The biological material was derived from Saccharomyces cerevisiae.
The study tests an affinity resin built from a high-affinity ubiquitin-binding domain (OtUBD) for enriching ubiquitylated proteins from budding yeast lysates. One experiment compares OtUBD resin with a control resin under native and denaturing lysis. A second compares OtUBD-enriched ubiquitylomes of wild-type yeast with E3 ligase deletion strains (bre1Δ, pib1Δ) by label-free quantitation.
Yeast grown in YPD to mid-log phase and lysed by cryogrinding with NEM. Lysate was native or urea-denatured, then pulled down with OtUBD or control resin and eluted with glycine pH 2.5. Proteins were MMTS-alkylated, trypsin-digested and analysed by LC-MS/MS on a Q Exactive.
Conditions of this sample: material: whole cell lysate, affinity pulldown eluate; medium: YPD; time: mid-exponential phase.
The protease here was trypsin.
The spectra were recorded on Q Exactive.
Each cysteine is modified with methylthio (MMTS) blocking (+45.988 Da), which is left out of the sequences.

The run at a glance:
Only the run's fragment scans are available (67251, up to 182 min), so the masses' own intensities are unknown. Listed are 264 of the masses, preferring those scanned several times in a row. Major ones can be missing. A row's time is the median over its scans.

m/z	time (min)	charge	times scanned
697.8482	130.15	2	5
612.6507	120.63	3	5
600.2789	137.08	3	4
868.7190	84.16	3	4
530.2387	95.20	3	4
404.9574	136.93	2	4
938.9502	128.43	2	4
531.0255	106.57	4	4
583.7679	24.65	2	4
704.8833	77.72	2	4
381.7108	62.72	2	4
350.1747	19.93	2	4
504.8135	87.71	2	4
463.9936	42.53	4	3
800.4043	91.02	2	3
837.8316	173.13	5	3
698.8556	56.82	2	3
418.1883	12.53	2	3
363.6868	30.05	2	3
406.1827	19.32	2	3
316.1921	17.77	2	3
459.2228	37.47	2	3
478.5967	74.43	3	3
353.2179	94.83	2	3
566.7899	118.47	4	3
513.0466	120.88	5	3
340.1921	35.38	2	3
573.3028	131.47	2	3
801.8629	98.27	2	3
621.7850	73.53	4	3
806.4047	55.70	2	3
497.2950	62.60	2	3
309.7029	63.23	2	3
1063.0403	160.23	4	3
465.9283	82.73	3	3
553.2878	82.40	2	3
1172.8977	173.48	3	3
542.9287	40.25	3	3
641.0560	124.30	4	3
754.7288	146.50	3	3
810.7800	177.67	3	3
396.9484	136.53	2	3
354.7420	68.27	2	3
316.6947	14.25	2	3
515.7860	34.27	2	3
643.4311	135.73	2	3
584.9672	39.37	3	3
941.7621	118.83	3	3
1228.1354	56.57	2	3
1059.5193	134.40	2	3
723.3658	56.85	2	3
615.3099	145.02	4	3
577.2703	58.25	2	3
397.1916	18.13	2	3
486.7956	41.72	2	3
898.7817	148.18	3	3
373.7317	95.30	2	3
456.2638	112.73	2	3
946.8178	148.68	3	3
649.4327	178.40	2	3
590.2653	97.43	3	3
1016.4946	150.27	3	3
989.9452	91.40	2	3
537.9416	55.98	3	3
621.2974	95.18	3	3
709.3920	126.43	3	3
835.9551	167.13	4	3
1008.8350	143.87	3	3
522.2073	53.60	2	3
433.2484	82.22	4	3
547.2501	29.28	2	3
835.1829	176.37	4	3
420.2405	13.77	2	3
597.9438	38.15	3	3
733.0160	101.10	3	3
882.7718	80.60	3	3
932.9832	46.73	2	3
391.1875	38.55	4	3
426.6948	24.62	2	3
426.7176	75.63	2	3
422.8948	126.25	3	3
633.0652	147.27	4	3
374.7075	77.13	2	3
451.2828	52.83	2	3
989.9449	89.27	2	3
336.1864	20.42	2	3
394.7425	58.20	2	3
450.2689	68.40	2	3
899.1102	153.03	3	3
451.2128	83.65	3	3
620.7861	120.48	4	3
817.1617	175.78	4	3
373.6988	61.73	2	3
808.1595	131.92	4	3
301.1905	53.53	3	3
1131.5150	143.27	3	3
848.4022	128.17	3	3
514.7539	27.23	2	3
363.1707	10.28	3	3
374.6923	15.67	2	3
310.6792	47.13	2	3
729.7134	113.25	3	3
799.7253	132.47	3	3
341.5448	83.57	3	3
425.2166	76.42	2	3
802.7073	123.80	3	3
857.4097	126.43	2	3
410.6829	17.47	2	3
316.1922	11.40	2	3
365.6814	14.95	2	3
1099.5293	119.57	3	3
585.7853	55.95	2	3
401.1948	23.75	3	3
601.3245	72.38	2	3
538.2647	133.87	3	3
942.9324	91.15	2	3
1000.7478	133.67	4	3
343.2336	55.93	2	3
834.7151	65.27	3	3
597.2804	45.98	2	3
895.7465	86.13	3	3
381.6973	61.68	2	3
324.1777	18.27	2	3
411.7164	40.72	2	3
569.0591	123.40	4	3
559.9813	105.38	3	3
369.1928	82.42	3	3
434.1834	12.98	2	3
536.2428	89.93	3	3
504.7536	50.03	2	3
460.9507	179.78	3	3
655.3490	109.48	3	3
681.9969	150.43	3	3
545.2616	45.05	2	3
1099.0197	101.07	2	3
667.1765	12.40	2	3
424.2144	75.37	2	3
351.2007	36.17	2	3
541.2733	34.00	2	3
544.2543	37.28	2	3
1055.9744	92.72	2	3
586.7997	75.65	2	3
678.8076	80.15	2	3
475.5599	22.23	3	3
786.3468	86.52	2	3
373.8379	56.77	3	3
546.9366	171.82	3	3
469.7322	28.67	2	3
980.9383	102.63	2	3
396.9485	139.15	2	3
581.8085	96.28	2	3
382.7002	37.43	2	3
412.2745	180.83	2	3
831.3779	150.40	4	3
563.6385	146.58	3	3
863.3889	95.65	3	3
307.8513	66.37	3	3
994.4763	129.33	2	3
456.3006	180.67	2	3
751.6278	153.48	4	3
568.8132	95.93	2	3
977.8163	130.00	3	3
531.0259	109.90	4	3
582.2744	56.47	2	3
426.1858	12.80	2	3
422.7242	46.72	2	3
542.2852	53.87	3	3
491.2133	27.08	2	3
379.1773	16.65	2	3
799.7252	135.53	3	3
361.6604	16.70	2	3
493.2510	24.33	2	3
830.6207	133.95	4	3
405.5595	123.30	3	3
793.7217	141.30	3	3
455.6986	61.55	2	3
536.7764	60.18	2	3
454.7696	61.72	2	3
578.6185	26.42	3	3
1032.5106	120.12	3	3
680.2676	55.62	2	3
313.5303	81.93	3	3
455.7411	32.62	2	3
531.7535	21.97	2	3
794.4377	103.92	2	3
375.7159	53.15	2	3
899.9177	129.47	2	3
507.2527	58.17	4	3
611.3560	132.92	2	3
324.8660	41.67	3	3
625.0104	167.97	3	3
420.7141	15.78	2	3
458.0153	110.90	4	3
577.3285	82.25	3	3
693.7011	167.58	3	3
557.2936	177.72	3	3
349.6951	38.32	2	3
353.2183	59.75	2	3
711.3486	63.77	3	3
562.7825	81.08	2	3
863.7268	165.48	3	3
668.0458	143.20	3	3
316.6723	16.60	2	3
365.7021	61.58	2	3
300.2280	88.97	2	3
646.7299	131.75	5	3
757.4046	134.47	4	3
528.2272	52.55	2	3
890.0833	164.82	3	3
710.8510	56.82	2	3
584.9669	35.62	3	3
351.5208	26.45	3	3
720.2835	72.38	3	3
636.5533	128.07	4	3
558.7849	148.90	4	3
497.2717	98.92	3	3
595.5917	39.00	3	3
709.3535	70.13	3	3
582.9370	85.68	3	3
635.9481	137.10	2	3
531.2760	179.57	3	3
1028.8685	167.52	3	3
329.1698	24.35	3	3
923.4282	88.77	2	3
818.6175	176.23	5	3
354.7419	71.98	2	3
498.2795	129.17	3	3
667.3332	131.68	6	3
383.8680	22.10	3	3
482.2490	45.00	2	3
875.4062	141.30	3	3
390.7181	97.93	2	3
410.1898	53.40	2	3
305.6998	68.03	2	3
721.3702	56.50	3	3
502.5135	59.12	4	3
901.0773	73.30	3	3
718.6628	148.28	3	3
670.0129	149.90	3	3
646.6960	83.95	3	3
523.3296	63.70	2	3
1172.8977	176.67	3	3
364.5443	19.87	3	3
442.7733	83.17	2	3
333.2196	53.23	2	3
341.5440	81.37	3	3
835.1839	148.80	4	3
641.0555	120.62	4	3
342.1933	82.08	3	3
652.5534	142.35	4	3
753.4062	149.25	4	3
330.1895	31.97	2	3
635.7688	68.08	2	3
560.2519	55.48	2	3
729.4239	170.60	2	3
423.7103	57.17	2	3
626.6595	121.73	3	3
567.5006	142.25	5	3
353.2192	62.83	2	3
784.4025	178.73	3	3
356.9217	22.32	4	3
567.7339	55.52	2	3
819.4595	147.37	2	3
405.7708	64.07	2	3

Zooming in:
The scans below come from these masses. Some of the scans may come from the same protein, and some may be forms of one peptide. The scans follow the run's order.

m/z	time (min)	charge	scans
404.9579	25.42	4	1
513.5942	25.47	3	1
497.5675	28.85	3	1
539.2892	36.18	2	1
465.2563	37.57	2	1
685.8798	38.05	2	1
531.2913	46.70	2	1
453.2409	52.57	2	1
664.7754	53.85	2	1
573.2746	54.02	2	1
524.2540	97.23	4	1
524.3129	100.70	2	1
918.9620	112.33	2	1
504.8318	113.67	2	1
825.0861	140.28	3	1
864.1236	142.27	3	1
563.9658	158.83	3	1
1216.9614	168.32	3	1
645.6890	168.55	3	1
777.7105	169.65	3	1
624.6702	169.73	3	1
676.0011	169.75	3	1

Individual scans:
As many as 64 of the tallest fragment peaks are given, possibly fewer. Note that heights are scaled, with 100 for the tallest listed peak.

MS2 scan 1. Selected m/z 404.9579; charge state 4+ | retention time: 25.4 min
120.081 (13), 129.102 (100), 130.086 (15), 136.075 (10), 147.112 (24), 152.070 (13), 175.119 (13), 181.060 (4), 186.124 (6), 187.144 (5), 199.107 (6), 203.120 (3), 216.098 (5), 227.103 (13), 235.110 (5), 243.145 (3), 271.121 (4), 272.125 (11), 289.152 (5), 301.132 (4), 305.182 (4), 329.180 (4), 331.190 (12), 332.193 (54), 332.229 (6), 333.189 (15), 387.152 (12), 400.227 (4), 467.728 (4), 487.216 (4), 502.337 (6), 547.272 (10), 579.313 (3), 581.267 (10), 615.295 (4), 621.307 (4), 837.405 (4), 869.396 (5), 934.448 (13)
Marked peaks: {"y1+ +K": 147.112, "y3+ +AS": 305.182, "y8+": 837.405, "y9+ +P": 934.448, "y9++": 467.728, "b2+ +SQ": 216.098, "b3+ +L": 329.180, "y1-H2O+": 129.102, "y1-NH3+": 130.086, "b6-H2O++": 333.189, "PSS internal": 272.125, "PSSD internal": 387.152}
Shortlist:
- SQLKPEPSSDKDASK 0.90

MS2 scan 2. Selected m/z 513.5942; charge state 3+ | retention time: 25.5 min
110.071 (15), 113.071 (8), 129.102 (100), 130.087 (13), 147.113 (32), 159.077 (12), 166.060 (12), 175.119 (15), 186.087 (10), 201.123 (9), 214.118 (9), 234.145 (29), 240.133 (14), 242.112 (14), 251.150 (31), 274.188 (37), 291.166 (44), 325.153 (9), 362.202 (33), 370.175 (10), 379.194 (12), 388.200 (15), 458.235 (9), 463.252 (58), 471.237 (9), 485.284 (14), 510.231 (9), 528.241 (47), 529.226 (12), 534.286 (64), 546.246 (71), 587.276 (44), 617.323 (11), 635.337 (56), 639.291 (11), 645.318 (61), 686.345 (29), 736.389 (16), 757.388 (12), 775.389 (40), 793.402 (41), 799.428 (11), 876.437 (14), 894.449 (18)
Marked peaks: {"y1+ +K": 147.113, "y2+ +S": 234.145, "y3+ +G": 291.166, "y4+ +A": 362.202, "y5+ +T": 463.252, "y6+ +A": 534.286, "y7+ +T": 635.337, "y8+ +T": 736.389, "y9+ +G": 793.402, "y10+ +T": 894.449, "b5+": 546.246, "b6+ +V": 645.318, "y1-H2O+": 129.102, "y1-NH3+": 130.087, "y7-H2O+": 617.323, "y9-H2O+": 775.389, "y9-H2O++": 388.200, "y10-H2O+": 876.437, "b2-H2O+": 240.133, "b5-H2O+": 528.241, "b5-NH3+": 529.226, "TG internal": 159.077, "VT internal": 201.123}
Shortlist:
- KENSSVTGTTATAGSK 0.99

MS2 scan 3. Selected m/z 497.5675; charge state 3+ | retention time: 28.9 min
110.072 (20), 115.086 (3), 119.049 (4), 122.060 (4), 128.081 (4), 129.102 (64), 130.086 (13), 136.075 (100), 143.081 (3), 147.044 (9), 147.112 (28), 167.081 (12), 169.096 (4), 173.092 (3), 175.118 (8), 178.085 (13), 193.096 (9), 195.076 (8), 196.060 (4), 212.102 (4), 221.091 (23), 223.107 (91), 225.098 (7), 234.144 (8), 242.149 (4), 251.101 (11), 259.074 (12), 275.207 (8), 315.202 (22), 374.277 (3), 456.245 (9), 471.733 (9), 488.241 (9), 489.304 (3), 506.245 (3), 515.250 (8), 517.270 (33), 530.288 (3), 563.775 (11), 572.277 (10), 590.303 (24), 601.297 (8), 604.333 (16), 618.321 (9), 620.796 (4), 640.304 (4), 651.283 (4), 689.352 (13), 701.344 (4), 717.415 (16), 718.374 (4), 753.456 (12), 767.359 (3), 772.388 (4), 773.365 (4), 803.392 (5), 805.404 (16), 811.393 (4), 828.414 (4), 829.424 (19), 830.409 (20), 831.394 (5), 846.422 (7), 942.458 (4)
Marked peaks: {"y1+ +K": 147.112, "y2+ +S": 234.144, "y7+": 718.374, "y8+ +S": 805.404, "y9+ +H": 942.458, "y9++": 471.733, "y10++ +S": 515.250, "y11++ +P": 563.775, "y12++ +N": 620.796, "b2+ +SY": 251.101, "y1-H2O+": 129.102, "y1-NH3+": 130.086, "y7-NH3+": 701.344, "y10-H2O++": 506.245, "a2+": 223.107, "AT internal": 173.092, "NP internal": 212.102, "SH internal": 225.098, "imm. H": 110.072, "imm. Y": 136.075}
Shortlist:
- SYNPSHSQPSATSK 0.99

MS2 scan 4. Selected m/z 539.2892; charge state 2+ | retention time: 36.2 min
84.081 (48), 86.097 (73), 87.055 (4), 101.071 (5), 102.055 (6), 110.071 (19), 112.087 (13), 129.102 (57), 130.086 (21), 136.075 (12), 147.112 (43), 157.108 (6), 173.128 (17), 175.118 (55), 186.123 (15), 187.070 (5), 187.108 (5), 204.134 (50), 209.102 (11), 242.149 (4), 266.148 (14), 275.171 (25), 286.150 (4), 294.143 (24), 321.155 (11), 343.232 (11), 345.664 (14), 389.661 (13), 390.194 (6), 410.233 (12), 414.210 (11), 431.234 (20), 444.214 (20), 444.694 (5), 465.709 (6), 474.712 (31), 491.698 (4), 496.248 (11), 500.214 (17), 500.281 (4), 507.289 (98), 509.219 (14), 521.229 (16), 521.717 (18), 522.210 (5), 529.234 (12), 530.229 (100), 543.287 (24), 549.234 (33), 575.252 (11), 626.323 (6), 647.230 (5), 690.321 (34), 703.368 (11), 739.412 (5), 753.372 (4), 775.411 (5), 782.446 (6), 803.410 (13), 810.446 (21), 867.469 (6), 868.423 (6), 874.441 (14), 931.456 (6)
Marked peaks: {"y1+ +K": 147.112, "y2+ +G": 204.134, "y3+ +A": 275.171, "b4+": 444.214, "b5+ +V": 543.287, "b6+ +M[+15.9949]": 690.321, "b6++": 345.664, "b7+ +L": 803.410, "b8+ +A": 874.441, "b9+ +G": 931.456, "y1-H2O+": 129.102, "y1-NH3+": 130.086, "y2-H2O+": 186.123, "y2-NH3+": 187.108, "b6-CH4SO+": 626.323, "b7-CH4SO+": 739.412, "b8-CH4SO+": 810.446, "b9-CH4SO+": 867.469, "a7+": 775.411, "precursor-CH4SO++": 507.289, "LAG internal": 242.149, "imm. K-NH3": 84.081, "imm. L/I": 86.097, "imm. R-NH3": 112.087}
Shortlist:
- RATDVM[+15.9949]LAGK 0.99

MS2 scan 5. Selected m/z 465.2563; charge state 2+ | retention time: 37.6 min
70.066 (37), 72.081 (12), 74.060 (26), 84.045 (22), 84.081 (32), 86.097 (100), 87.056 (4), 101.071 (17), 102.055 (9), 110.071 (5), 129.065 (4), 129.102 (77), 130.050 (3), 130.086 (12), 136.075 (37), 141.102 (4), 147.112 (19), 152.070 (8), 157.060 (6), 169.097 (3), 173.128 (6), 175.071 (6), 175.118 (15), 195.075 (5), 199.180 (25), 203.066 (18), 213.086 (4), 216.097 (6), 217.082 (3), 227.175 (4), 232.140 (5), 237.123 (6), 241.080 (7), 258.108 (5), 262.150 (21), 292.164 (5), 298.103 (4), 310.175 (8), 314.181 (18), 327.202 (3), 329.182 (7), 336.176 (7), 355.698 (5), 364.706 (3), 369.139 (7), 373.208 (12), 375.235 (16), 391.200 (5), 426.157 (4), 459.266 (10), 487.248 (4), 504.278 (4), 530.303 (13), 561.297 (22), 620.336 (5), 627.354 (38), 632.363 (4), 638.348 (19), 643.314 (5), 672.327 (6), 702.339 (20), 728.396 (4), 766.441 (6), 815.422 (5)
Marked peaks: {"y1+ +K": 147.112, "y2+ +Y": 310.175, "y5+ +TNL": 638.348, "y6+ +K": 766.441, "b2+ +YK": 292.164, "b5+ +TNL": 620.336, "y1-H2O+": 129.102, "y1-NH3+": 130.086, "TNL internal": 329.182, "imm. T": 74.060, "imm. K-NH3": 84.081, "imm. L/I": 86.097, "imm. N": 87.056, "imm. Y": 136.075}
Shortlist:
- YKTNLYK 0.95
Likely interfering peptide: SDTPANIGR, 2+, precursor 465.73. Ions: y1+ 175.118, b2+ 203.066, y2+ 232.140, y4+ 459.266, y5+ 530.303, y6+ 627.354, y7+ 728.396

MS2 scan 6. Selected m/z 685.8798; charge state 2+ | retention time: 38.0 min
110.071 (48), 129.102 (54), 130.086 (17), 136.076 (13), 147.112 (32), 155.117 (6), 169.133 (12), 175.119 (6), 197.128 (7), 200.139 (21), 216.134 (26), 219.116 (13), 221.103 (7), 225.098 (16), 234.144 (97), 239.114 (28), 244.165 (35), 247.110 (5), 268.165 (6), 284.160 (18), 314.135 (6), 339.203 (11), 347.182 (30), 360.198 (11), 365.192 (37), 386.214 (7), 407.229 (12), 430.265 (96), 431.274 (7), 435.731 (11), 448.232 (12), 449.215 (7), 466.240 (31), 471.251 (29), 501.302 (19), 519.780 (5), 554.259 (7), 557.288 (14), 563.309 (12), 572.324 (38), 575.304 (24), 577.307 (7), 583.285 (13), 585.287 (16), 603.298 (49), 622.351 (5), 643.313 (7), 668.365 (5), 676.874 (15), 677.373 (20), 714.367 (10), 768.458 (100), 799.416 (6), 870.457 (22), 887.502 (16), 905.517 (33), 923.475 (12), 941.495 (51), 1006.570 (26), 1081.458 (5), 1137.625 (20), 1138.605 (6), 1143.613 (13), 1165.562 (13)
Marked peaks: {"y1+ +K": 147.112, "y2+ +S": 234.144, "y4+ +PV": 430.265, "y5+ +A": 501.302, "y8+ +PVA": 768.458, "y9+ +H": 905.517, "y10+ +T": 1006.570, "b3+ +NLH": 365.192, "b4+ +T": 466.240, "b5+ +H": 603.298, "b7+ +PV": 799.416, "b8+ +A": 870.457, "b8++": 435.731, "b9+ +A": 941.495, "b9++": 471.251, "b10++ +P": 519.780, "y1-H2O+": 129.102, "y1-NH3+": 130.086, "y2-H2O+": 216.134, "y9-H2O+": 887.502, "y11-H2O++": 563.309, "b3-H2O+": 347.182, "b4-H2O+": 448.232, "b4-NH3+": 449.215, "b5-H2O+": 585.287, "b9-H2O+": 923.475, "a2+": 200.139, "a5+": 575.304, "precursor-H2O++": 676.874, "precursor-NH3++": 677.373, "PV-CO internal": 169.133, "PV internal": 197.128, "HT-H2O internal": 221.103, "HT internal": 239.114, "PVA internal": 268.165, "PVS internal": 284.160, "PVAA internal": 339.203, "imm. H": 110.071}
Shortlist:
- NLHTHPVAAPVSK 0.99

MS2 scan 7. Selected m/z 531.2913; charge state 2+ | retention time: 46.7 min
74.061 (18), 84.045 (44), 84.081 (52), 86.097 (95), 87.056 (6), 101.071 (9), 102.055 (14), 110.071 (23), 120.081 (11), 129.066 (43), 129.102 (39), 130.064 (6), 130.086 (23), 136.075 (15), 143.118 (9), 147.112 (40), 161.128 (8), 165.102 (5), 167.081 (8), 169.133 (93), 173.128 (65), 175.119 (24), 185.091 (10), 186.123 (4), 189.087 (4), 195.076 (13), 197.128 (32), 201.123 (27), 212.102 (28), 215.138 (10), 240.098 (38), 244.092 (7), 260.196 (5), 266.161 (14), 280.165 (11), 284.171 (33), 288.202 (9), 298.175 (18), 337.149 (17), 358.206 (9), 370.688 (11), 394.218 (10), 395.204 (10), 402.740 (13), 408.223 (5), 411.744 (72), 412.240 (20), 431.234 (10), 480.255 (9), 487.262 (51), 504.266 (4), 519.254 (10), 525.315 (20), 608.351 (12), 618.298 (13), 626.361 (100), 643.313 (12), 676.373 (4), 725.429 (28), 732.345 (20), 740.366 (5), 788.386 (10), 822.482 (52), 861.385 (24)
Marked peaks: {"y1+ +K": 147.112, "y2+ +H": 284.171, "y4+ +LQ": 525.315, "y5+ +T": 626.361, "y6+ +V": 725.429, "y7+ +P": 822.482, "y7++": 411.744, "b2+ +[-17.0265]-QQ": 240.098, "b3+ +P": 337.149, "y1-H2O+": 129.102, "y1-NH3+": 130.086, "y2-H2O+": 266.161, "y3-H2O+": 394.218, "y3-NH3+": 395.204, "y5-H2O+": 608.351, "y7-H2O++": 402.740, "b5-H2O+": 519.254, "a1+": 84.045, "a2+": 212.102, "PV-CO internal": 169.133, "VT-CO internal": 173.128, "PV internal": 197.128, "VT internal": 201.123, "TL internal": 215.138, "PVT-H2O internal": 280.165, "PVT internal": 298.175, "TLQH internal": 480.255, "PVTLQH internal": 676.373, "imm. T": 74.061, "imm. K-NH3": 84.081, "imm. L/I": 86.097, "imm. Q": 101.071, "imm. H": 110.071}
Shortlist:
- [-17.0265]-QQPVTLQHK 0.99

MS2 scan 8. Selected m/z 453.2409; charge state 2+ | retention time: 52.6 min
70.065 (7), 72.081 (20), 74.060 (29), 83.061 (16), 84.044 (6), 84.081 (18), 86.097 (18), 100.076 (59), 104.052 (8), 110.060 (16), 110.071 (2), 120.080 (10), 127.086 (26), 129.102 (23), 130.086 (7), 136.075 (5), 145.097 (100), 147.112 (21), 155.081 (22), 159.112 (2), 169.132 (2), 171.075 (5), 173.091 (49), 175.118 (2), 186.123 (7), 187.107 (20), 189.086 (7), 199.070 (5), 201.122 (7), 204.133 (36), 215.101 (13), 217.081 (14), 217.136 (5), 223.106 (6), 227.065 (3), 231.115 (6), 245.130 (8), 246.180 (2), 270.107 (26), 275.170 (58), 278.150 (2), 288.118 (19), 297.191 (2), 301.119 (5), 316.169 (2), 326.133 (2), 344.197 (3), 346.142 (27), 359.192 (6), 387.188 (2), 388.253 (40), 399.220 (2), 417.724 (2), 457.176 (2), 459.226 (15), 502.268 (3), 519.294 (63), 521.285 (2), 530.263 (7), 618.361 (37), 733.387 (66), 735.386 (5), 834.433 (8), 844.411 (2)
Compared with scan 4, the neutral mass is about 172.10 Da lighter. The peaks in common include that scan's y1+, y2+ and y3+.
Marked peaks: {"y1+ +K": 147.112, "y2+ +G": 204.133, "y3+ +A": 275.170, "y4+ +L": 388.253, "y5+ +M": 519.294, "y6+ +V": 618.361, "y7+ +D": 733.387, "y8+ +T": 834.433, "y8++": 417.724, "b2+ +AT": 173.091, "b3+ +D": 288.118, "b4+ +V": 387.188, "y1-H2O+": 129.102, "y1-NH3+": 130.086, "y2-H2O+": 186.123, "y2-NH3+": 187.107, "y5-NH3+": 502.268, "b2-H2O+": 155.081, "b3-H2O+": 270.107, "a2+": 145.097, "a4+": 359.192, "TD-CO internal": 189.086, "TD-H2O internal": 199.070, "DV internal": 215.101, "TD internal": 217.081, "ML-CO internal": 217.136, "VM internal": 231.115, "ML internal": 245.130, "MLA internal": 316.169, "VML internal": 344.197, "DVM internal": 346.142, "DVML internal": 459.226, "imm. V": 72.081, "imm. T": 74.060, "imm. K-NH3": 84.081, "imm. L/I": 86.097, "imm. M": 104.052}
Shortlist:
- ATDVMLAGK 0.99

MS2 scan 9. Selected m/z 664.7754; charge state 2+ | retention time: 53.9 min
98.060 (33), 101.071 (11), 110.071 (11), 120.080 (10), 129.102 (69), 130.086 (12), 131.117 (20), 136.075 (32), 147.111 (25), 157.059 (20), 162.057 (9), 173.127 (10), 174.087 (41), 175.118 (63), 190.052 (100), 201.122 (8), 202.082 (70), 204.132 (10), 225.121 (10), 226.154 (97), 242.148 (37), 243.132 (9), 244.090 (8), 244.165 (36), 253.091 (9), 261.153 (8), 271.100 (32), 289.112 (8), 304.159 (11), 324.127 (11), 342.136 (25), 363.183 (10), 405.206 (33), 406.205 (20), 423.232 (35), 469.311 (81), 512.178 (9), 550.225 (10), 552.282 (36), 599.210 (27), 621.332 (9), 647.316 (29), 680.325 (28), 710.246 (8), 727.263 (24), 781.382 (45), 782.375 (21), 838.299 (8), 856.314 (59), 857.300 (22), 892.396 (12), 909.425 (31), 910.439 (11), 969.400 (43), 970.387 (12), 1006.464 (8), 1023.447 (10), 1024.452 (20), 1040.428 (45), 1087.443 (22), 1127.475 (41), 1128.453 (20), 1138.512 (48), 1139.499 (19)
Marked peaks: {"y1+ +K": 147.111, "y3+ +SE": 363.183, "y4+ +C": 512.178, "y5+ +S": 599.210, "y6+ +Q": 727.263, "y7+ +E": 856.314, "y8+ +I": 969.400, "y9+ +A": 1040.428, "y10+ +S": 1127.475, "b2+ +NS": 202.082, "b3+ +S": 289.112, "y1-H2O+": 129.102, "y1-NH3+": 130.086, "y6-NH3+": 710.246, "y7-H2O+": 838.299, "b3-H2O+": 271.100, "b4-H2O+": 342.136, "a2+": 174.087, "imm. Q": 101.071}
Shortlist:
- NSSAIEQSCSEK 0.99

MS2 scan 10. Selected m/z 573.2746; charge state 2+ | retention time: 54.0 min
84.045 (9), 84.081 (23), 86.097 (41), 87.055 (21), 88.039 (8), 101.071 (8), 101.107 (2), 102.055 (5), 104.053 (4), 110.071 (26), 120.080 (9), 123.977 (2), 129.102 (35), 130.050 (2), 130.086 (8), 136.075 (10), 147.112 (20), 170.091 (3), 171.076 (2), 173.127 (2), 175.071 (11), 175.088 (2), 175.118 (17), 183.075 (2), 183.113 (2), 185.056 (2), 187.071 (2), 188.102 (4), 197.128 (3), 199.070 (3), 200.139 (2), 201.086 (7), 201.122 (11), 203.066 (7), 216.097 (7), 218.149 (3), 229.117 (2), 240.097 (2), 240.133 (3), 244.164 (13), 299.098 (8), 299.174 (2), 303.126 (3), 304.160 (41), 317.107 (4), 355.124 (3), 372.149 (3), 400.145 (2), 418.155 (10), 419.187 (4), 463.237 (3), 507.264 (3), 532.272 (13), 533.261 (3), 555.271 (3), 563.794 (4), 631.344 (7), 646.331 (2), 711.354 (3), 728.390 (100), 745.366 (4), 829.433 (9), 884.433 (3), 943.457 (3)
Marked peaks: {"y1+ +R": 175.118, "y2+ +E": 304.160, "y3+ +D": 419.187, "y4+ +L": 532.272, "y5+ +V": 631.344, "y6+ +P": 728.390, "y7+ +T": 829.433, "b2+ +DS": 203.066, "b3+ +N": 317.107, "b4+ +T": 418.155, "y8-H2O++": 463.237, "b2-H2O+": 185.056, "b3-H2O+": 299.098, "b4-H2O+": 400.145, "a1+": 88.039, "a2+": 175.071, "NT-CO internal": 188.102, "PV internal": 197.128, "LD-CO internal": 201.122, "NT internal": 216.097, "LD internal": 229.117, "imm. E-H2O": 84.045, "imm. L/I": 86.097, "imm. N": 87.055, "imm. E": 102.055}
Shortlist:
- DSNTPVLDER 0.99

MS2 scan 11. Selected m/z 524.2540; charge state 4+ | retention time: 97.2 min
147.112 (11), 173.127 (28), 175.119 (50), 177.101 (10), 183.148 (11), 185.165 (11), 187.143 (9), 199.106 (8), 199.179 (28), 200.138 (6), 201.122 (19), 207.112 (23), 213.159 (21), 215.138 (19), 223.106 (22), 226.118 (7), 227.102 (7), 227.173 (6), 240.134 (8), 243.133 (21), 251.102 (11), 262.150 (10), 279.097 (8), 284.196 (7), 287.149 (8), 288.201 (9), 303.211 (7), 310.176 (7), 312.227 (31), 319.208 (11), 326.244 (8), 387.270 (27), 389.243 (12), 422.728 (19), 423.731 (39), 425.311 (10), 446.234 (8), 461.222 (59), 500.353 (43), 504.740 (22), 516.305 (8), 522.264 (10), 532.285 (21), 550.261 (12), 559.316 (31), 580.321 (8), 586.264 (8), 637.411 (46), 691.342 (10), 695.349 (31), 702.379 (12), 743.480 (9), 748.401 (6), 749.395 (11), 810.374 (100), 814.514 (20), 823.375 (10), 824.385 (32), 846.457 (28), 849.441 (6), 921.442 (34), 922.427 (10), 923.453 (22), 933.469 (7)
Marked peaks: {"y1+ +R": 175.119, "y2+ +K": 303.211, "y4+ +NY": 580.321, "y6+ +ED": 824.385, "y7+ +P": 921.442, "y7++": 461.222, "y8++ +S": 504.740, "y9++ +Y": 586.264, "b4+": 532.285, "b5+ +Y": 695.349, "b6+ +D": 810.374, "b7+ +I": 923.453, "b2-NH3+": 287.149}
Shortlist:
- FRVEYDIYSPEDNYKR 0.99

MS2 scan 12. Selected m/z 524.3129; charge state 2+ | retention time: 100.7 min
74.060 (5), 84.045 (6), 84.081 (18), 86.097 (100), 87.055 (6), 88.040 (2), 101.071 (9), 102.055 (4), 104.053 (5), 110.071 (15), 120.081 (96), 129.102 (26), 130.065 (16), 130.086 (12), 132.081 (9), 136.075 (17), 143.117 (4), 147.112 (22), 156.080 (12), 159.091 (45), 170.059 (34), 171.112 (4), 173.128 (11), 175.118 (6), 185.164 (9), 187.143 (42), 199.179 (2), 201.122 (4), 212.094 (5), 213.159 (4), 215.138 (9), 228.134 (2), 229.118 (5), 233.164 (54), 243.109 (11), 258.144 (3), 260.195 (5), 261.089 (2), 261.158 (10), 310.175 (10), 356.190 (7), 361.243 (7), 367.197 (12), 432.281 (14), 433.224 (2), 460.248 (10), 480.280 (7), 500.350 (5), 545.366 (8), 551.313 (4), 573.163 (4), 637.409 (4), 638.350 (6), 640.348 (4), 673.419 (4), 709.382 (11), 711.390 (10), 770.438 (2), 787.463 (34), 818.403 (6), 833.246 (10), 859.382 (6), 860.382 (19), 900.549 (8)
Marked peaks: {"y1+ +K": 147.112, "y2+ +L": 260.195, "y3+ +T": 361.243, "y4+ +A": 432.281, "y5+ +I": 545.366, "y6+ +Q": 673.419, "y7+ +N": 787.463, "y8+ +L": 900.549, "b2+ +FL": 261.158, "y1-H2O+": 129.102, "y1-NH3+": 130.086, "y7-NH3+": 770.438, "a2+": 233.164, "TL-CO internal": 187.143, "TL internal": 215.138, "LN internal": 228.134, "NQ internal": 243.109, "LNQ internal": 356.190, "imm. T": 74.060, "imm. Q-NH3": 84.045, "imm. K-NH3": 84.081, "imm. L/I": 86.097, "imm. N": 87.055, "imm. Q": 101.071, "imm. F": 120.081}
Shortlist:
- FLNQIATLK 0.99

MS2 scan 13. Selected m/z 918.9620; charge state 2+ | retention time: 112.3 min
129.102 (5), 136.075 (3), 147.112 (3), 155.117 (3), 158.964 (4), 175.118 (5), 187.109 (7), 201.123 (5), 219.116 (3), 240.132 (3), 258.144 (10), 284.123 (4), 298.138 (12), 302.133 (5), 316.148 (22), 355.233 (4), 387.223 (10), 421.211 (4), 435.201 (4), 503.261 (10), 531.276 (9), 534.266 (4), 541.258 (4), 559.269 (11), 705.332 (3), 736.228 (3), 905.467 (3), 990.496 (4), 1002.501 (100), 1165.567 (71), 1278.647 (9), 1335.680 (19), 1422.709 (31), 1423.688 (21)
Marked peaks: {"y1+ +R": 175.118, "y3+ +ME": 435.201, "y4+ +V": 534.266, "y9+": 1002.501, "y10+ +Y": 1165.567, "y11+ +I": 1278.647, "y12+ +G": 1335.680, "y13+ +S": 1422.709, "b2+ +IS": 201.123, "b3+ +D": 316.148, "b6+ +VSG": 559.269, "b3-H2O+": 298.138, "b6-H2O+": 541.258, "a6+": 531.276, "VS internal": 187.109, "SGI-H2O internal": 240.132, "SGI internal": 258.144, "SDV-H2O internal": 284.123, "SDV internal": 302.133, "imm. Y": 136.075}
Shortlist:
- ISDVSGIYPSGNIVMER 0.99

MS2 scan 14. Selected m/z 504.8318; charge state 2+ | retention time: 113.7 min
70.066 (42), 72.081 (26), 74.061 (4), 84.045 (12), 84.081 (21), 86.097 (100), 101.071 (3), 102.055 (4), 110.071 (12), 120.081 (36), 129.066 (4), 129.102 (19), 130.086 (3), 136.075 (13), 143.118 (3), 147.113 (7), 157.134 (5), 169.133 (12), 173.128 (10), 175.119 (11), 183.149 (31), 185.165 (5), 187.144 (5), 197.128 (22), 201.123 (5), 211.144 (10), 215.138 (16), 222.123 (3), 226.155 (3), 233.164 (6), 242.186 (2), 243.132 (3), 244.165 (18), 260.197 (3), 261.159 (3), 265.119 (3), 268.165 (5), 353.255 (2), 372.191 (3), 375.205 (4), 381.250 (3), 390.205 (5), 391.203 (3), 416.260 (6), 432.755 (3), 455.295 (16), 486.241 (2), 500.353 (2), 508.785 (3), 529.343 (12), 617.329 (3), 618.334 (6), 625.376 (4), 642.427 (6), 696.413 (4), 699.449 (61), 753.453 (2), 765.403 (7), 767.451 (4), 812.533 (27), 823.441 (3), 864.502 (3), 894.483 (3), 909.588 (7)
Marked peaks: {"y1+ +R": 175.119, "y3+ +LQ": 416.260, "y4+ +I": 529.343, "y5+ +L": 642.427, "y6+ +G": 699.449, "y7+ +I": 812.533, "y8+ +P": 909.588, "y8++": 455.295, "b2+ +VP": 197.128, "a2+": 169.133, "PI-CO internal": 183.149, "PI internal": 211.144, "PIG internal": 268.165, "PIGL internal": 381.250, "imm. P": 70.066, "imm. V": 72.081, "imm. Q-NH3": 84.045, "imm. L/I": 86.097, "imm. Q": 101.071}
Shortlist:
- VPIGLILQR 0.99

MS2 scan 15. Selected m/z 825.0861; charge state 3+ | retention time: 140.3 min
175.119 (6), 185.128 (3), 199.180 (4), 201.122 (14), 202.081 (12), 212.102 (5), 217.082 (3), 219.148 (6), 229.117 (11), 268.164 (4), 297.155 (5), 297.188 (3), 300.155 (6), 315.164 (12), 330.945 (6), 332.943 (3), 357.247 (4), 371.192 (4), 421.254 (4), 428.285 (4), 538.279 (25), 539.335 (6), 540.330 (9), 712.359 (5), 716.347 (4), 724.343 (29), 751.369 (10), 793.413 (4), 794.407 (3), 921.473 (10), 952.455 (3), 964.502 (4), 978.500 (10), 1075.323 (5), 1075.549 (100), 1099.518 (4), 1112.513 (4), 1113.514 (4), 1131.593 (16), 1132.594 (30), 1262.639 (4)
Marked peaks: {"y1+ +R": 175.119, "y3+ +FV": 421.254, "y6+ +QSD": 751.369, "y8+ +GL": 921.473, "y9+ +G": 978.500, "y10+ +P": 1075.549, "y10++": 538.279, "b2+ +DL": 229.117, "b3+ +A": 300.155, "b4+ +A": 371.192, "b7+ +NNL": 712.359, "b11+": 1112.513, "a2+": 201.122, "LA internal": 185.128, "PGG internal": 212.102, "b11+ iso1": 1113.514}
Shortlist:
- DLAANNLN[+0.9840]GEVVSVPGGLQSDFVR with an M+1 precursor 0.85

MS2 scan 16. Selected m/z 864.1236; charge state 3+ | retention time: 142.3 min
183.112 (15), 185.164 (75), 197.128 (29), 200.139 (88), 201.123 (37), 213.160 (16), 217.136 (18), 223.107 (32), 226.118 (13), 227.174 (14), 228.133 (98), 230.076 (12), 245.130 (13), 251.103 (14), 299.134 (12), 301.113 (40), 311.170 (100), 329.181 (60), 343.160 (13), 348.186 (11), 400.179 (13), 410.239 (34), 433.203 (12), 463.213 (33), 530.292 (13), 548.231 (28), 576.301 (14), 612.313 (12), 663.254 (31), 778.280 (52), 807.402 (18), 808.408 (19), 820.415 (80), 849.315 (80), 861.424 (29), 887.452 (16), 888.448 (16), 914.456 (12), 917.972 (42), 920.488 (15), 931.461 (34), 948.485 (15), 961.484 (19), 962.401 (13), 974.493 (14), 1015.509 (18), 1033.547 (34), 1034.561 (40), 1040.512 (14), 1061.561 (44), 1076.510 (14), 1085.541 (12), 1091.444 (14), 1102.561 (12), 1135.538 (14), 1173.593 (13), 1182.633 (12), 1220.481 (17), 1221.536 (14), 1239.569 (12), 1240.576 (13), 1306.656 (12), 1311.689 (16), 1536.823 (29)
Marked peaks: {"y3+ +NSK": 348.186, "y4+ +D": 463.213, "y5+ +L": 576.301, "y7+ +PF": 820.415, "y8+ +Q": 948.485, "y9+ +I": 1061.561, "y11+ +HI": 1311.689, "y13+ +PQ": 1536.823, "y16++ +PSN": 917.972, "y17++ +S": 961.484, "b2+ +NL": 228.133, "b3+ +T": 329.181, "y4-H2O++": 223.107, "y8-NH3+": 931.461, "y21-NH3++": 1173.593, "b3-H2O+": 311.170, "b4-H2O+": 410.239, "a2+": 200.139, "TV-H2O internal": 183.112, "TV internal": 201.123, "PQ internal": 226.118, "II internal": 227.174, "DN internal": 230.076, "PF internal": 245.130, "PSN internal": 299.134, "LDN internal": 343.160}
Shortlist:
- NLTVQLSPSNPQHIIQPFLDNSK 0.99

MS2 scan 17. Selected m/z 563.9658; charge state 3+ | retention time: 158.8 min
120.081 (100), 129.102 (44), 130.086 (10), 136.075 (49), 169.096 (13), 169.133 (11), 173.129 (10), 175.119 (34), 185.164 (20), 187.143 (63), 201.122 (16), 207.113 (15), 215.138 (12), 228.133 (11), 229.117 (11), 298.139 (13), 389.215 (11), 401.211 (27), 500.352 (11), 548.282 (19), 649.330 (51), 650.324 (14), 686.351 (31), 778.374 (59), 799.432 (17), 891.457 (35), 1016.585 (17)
Marked peaks: {"y1+ +R": 175.119, "y3+ +PE": 401.211, "y4+ +F": 548.282, "y5+ +T": 649.330, "y6+ +E": 778.374, "y7+ +L": 891.457, "b4+": 389.215, "b7+ +PAE": 686.351, "b8+ +I": 799.432, "AP internal": 169.096, "PAE internal": 298.139, "imm. F": 120.081}
Shortlist:
- IGFAPAEILETFPER 0.99

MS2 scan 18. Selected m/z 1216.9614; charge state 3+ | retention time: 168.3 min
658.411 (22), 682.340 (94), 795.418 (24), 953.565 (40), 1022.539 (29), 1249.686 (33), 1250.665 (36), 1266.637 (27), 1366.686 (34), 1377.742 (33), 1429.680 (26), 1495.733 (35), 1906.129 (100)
Marked peaks: {"y6+": 682.340, "y7+ +I": 795.418, "y12+": 1366.686, "b9+": 1022.539, "b11+ +NL": 1249.686, "b12+ +Q": 1377.742}
Shortlist:
- IITHSLDELNLQSWLNLYQTNENLISTFAEK with an M+1 precursor 0.50

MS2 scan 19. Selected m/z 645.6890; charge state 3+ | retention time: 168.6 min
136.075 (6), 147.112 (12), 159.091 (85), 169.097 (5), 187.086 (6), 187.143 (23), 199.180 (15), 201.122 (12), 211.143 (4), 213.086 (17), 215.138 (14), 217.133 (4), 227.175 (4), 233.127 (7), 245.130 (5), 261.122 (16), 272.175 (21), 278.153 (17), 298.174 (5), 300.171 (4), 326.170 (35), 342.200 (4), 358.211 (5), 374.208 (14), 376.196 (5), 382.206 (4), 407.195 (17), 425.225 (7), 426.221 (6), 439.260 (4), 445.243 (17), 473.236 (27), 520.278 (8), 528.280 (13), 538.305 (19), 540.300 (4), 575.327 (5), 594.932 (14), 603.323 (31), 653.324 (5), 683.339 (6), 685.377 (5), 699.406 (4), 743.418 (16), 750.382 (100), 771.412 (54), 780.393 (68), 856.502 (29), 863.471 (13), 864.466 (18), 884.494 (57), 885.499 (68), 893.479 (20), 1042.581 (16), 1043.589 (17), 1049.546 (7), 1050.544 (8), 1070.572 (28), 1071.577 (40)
Marked peaks: {"y1+ +K": 147.112, "y3+ +ME": 407.195, "y4+ +L": 520.278, "y5+ +Y": 683.339, "y6+ +P": 780.393, "y7+ +L": 893.479, "b2+ +LL": 227.175, "b3+ +D": 342.200, "b6+ +IET": 685.377, "b9+ +PFI": 1042.581, "a2+": 199.180, "imm. Y": 136.075, "b9+ iso1": 1043.589}
Shortlist:
- LLDIETPFILPYLMEK 0.98

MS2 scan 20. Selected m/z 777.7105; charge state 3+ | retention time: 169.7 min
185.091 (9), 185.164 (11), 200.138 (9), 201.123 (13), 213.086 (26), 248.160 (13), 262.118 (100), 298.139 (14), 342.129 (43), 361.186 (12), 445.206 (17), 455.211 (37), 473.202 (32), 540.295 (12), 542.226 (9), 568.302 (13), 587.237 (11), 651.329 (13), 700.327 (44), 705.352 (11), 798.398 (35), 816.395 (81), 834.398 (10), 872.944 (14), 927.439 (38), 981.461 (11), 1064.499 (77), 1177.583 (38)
Marked peaks: {"y2+ +TK": 248.160, "y6+": 651.329, "y7+ +F": 798.398, "y8+ +E": 927.439, "y9+ +H": 1064.499, "y10+ +L": 1177.583, "y14++": 816.395, "y15++ +I": 872.944, "b4+": 473.202, "b6+ +NI": 700.327, "a3+": 298.139, "a4+": 445.206, "PD-CO internal": 185.091, "PD internal": 213.086, "FN internal": 262.118, "PDE internal": 342.129, "VFN internal": 361.186, "IPDE internal": 455.211, "PDEILH internal": 705.352}
Shortlist:
- [-17.0265]-QDVFNIPDEILHEFSTSQTK 0.90

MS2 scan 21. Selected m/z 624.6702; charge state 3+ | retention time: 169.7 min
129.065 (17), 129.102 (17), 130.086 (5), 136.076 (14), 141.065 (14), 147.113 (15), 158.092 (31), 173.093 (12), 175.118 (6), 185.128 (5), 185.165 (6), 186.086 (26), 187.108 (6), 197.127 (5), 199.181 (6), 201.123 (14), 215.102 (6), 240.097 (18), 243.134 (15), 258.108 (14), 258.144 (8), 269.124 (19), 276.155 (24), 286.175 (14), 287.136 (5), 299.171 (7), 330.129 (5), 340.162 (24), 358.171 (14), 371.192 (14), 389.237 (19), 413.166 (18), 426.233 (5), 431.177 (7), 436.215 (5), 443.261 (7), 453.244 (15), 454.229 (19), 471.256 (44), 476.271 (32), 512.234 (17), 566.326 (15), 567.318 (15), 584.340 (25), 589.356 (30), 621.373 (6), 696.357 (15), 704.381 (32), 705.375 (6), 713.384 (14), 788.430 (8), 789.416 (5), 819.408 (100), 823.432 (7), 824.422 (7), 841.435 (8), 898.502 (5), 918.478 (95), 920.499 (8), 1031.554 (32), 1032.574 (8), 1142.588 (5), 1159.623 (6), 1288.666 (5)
Marked peaks: {"y1+ +K": 147.113, "y2+ +E": 276.155, "y3+ +I": 389.237, "y4+ +S": 476.271, "y5+ +L": 589.356, "y6+ +D": 704.381, "y7+ +D": 819.408, "y8+ +V": 918.478, "y9+ +I": 1031.554, "y10+ +Q": 1159.623, "y11+ +E": 1288.666, "b2+ +NA": 186.086, "b3+ +T": 287.136, "b4+ +A": 358.171, "b5+ +L": 471.256, "b6+ +L": 584.340, "b7+ +E": 713.384, "b8+ +Q": 841.435, "y1-H2O+": 129.102, "y1-NH3+": 130.086, "y2-H2O+": 258.144, "y5-H2O++": 286.175, "y10-NH3+": 1142.588, "b3-H2O+": 269.124, "b4-H2O+": 340.162, "b5-H2O+": 453.244, "b5-NH3+": 454.229, "b6-H2O+": 566.326, "b6-NH3+": 567.318, "b7-NH3+": 696.357, "b8-H2O+": 823.432, "b8-NH3+": 824.422, "a2+": 158.092, "a5+": 443.261, "AT internal": 173.093, "AL internal": 185.128, "VD-CO internal": 187.108, "LS internal": 201.123, "VD internal": 215.102, "EQ-H2O internal": 240.097, "LE internal": 243.134, "EQ internal": 258.108, "VDD internal": 330.129, "LEQ internal": 371.192, "DDLS internal": 431.177}
Shortlist:
- NATALLEQIVDDLSIEK 0.99

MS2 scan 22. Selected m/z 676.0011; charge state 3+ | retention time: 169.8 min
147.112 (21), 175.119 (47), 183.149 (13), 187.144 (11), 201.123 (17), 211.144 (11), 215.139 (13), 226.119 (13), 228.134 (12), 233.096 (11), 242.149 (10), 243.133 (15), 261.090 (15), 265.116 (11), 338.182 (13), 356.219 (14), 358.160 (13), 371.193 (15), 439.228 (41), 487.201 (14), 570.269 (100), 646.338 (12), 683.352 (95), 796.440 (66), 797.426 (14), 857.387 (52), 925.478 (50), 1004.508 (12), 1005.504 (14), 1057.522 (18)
Marked peaks: {"y1+ +R": 175.119, "y2+ +Y": 338.182, "y3+ +T": 439.228, "y4+ +M": 570.269, "y5+ +L": 683.352, "y6+ +I": 796.440, "y7+ +E": 925.478, "b2+ +IQ": 242.149, "b3+ +E": 371.193, "b7+": 857.387, "EL-CO internal": 215.139, "MT internal": 233.096, "EL internal": 243.133, "ME internal": 261.090, "TY internal": 265.116, "EIL internal": 356.219, "LED internal": 358.160, "ELED internal": 487.201}
Shortlist:
- IQELEDELMEILMTYR 0.99

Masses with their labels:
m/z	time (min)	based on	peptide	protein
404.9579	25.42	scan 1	SQLKPEPSSDKDASK	UBX3
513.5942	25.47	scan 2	KENSSVTGTTATAGSK	NUP170
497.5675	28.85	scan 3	SYNPSHSQPSATSK	MSH6
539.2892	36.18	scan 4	RATDVM[+15.9949]LAGK	SAH1
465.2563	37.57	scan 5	YKTNLYK	PUP3
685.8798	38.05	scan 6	NLHTHPVAAPVSK	PMT2
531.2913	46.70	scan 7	[-17.0265]-QQPVTLQHK	NUP170
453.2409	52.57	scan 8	ATDVMLAGK	SAH1
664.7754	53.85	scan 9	NSSAIEQSCSEK	SHE3
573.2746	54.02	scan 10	DSNTPVLDER	NUP170
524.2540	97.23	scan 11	FRVEYDIYSPEDNYKR	PCS60
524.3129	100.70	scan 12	FLNQIATLK	IRR1
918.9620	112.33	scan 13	ISDVSGIYPSGNIVMER	UBX3
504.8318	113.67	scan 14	VPIGLILQR	RGR1
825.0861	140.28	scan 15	DLAANNLN[+0.9840]GEVVSVPGGLQSDFVR with an M+1 precursor	MSH6
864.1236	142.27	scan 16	NLTVQLSPSNPQHIIQPFLDNSK	RGR1
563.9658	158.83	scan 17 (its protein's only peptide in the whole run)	IGFAPAEILETFPER	BUD14 (rests on one peptide)
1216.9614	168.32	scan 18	IITHSLDELNLQSWLNLYQTNENLISTFAEK with an M+1 precursor (only a guess)	SHE3, if the peptide is right
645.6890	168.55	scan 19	LLDIETPFILPYLMEK	NUP170
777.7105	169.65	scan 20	[-17.0265]-QDVFNIPDEILHEFSTSQTK	NUP170
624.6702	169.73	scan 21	NATALLEQIVDDLSIEK	NUP170
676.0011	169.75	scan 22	IQELEDELMEILMTYR	MSH6

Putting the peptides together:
- Scans 1 and 13: 2 peptides of UBX domain-containing protein 3 (UBX3, Q12229). These scans cover residues 348-362 and 436-452 of its 455 residues.
- Scans 2, 7, 10, 19, 20 and 21: 6 peptides of Nucleoporin NUP170 (NUP170, P38181). These scans cover residues 115-124, 151-170, 548-563, 567-575, 1030-1046 and 1174-1189 of its 1502 residues.
- Scans 3, 15 and 22: 3 peptides of DNA mismatch repair protein MSH6 (MSH6, Q03834). These scans cover residues 252-265, 792-807 and 1177-1200 of its 1242 residues.
- Scans 4 and 8: 2 peptides of Adenosylhomocysteinase (SAH1, P39954). These scans cover residues 208-217 of its 449 residues.
- Scans 14 and 16: 2 peptides of Mediator of RNA polymerase II transcription subunit 14 (RGR1, P19263). These scans cover residues 237-245 and 893-915 of its 1082 residues.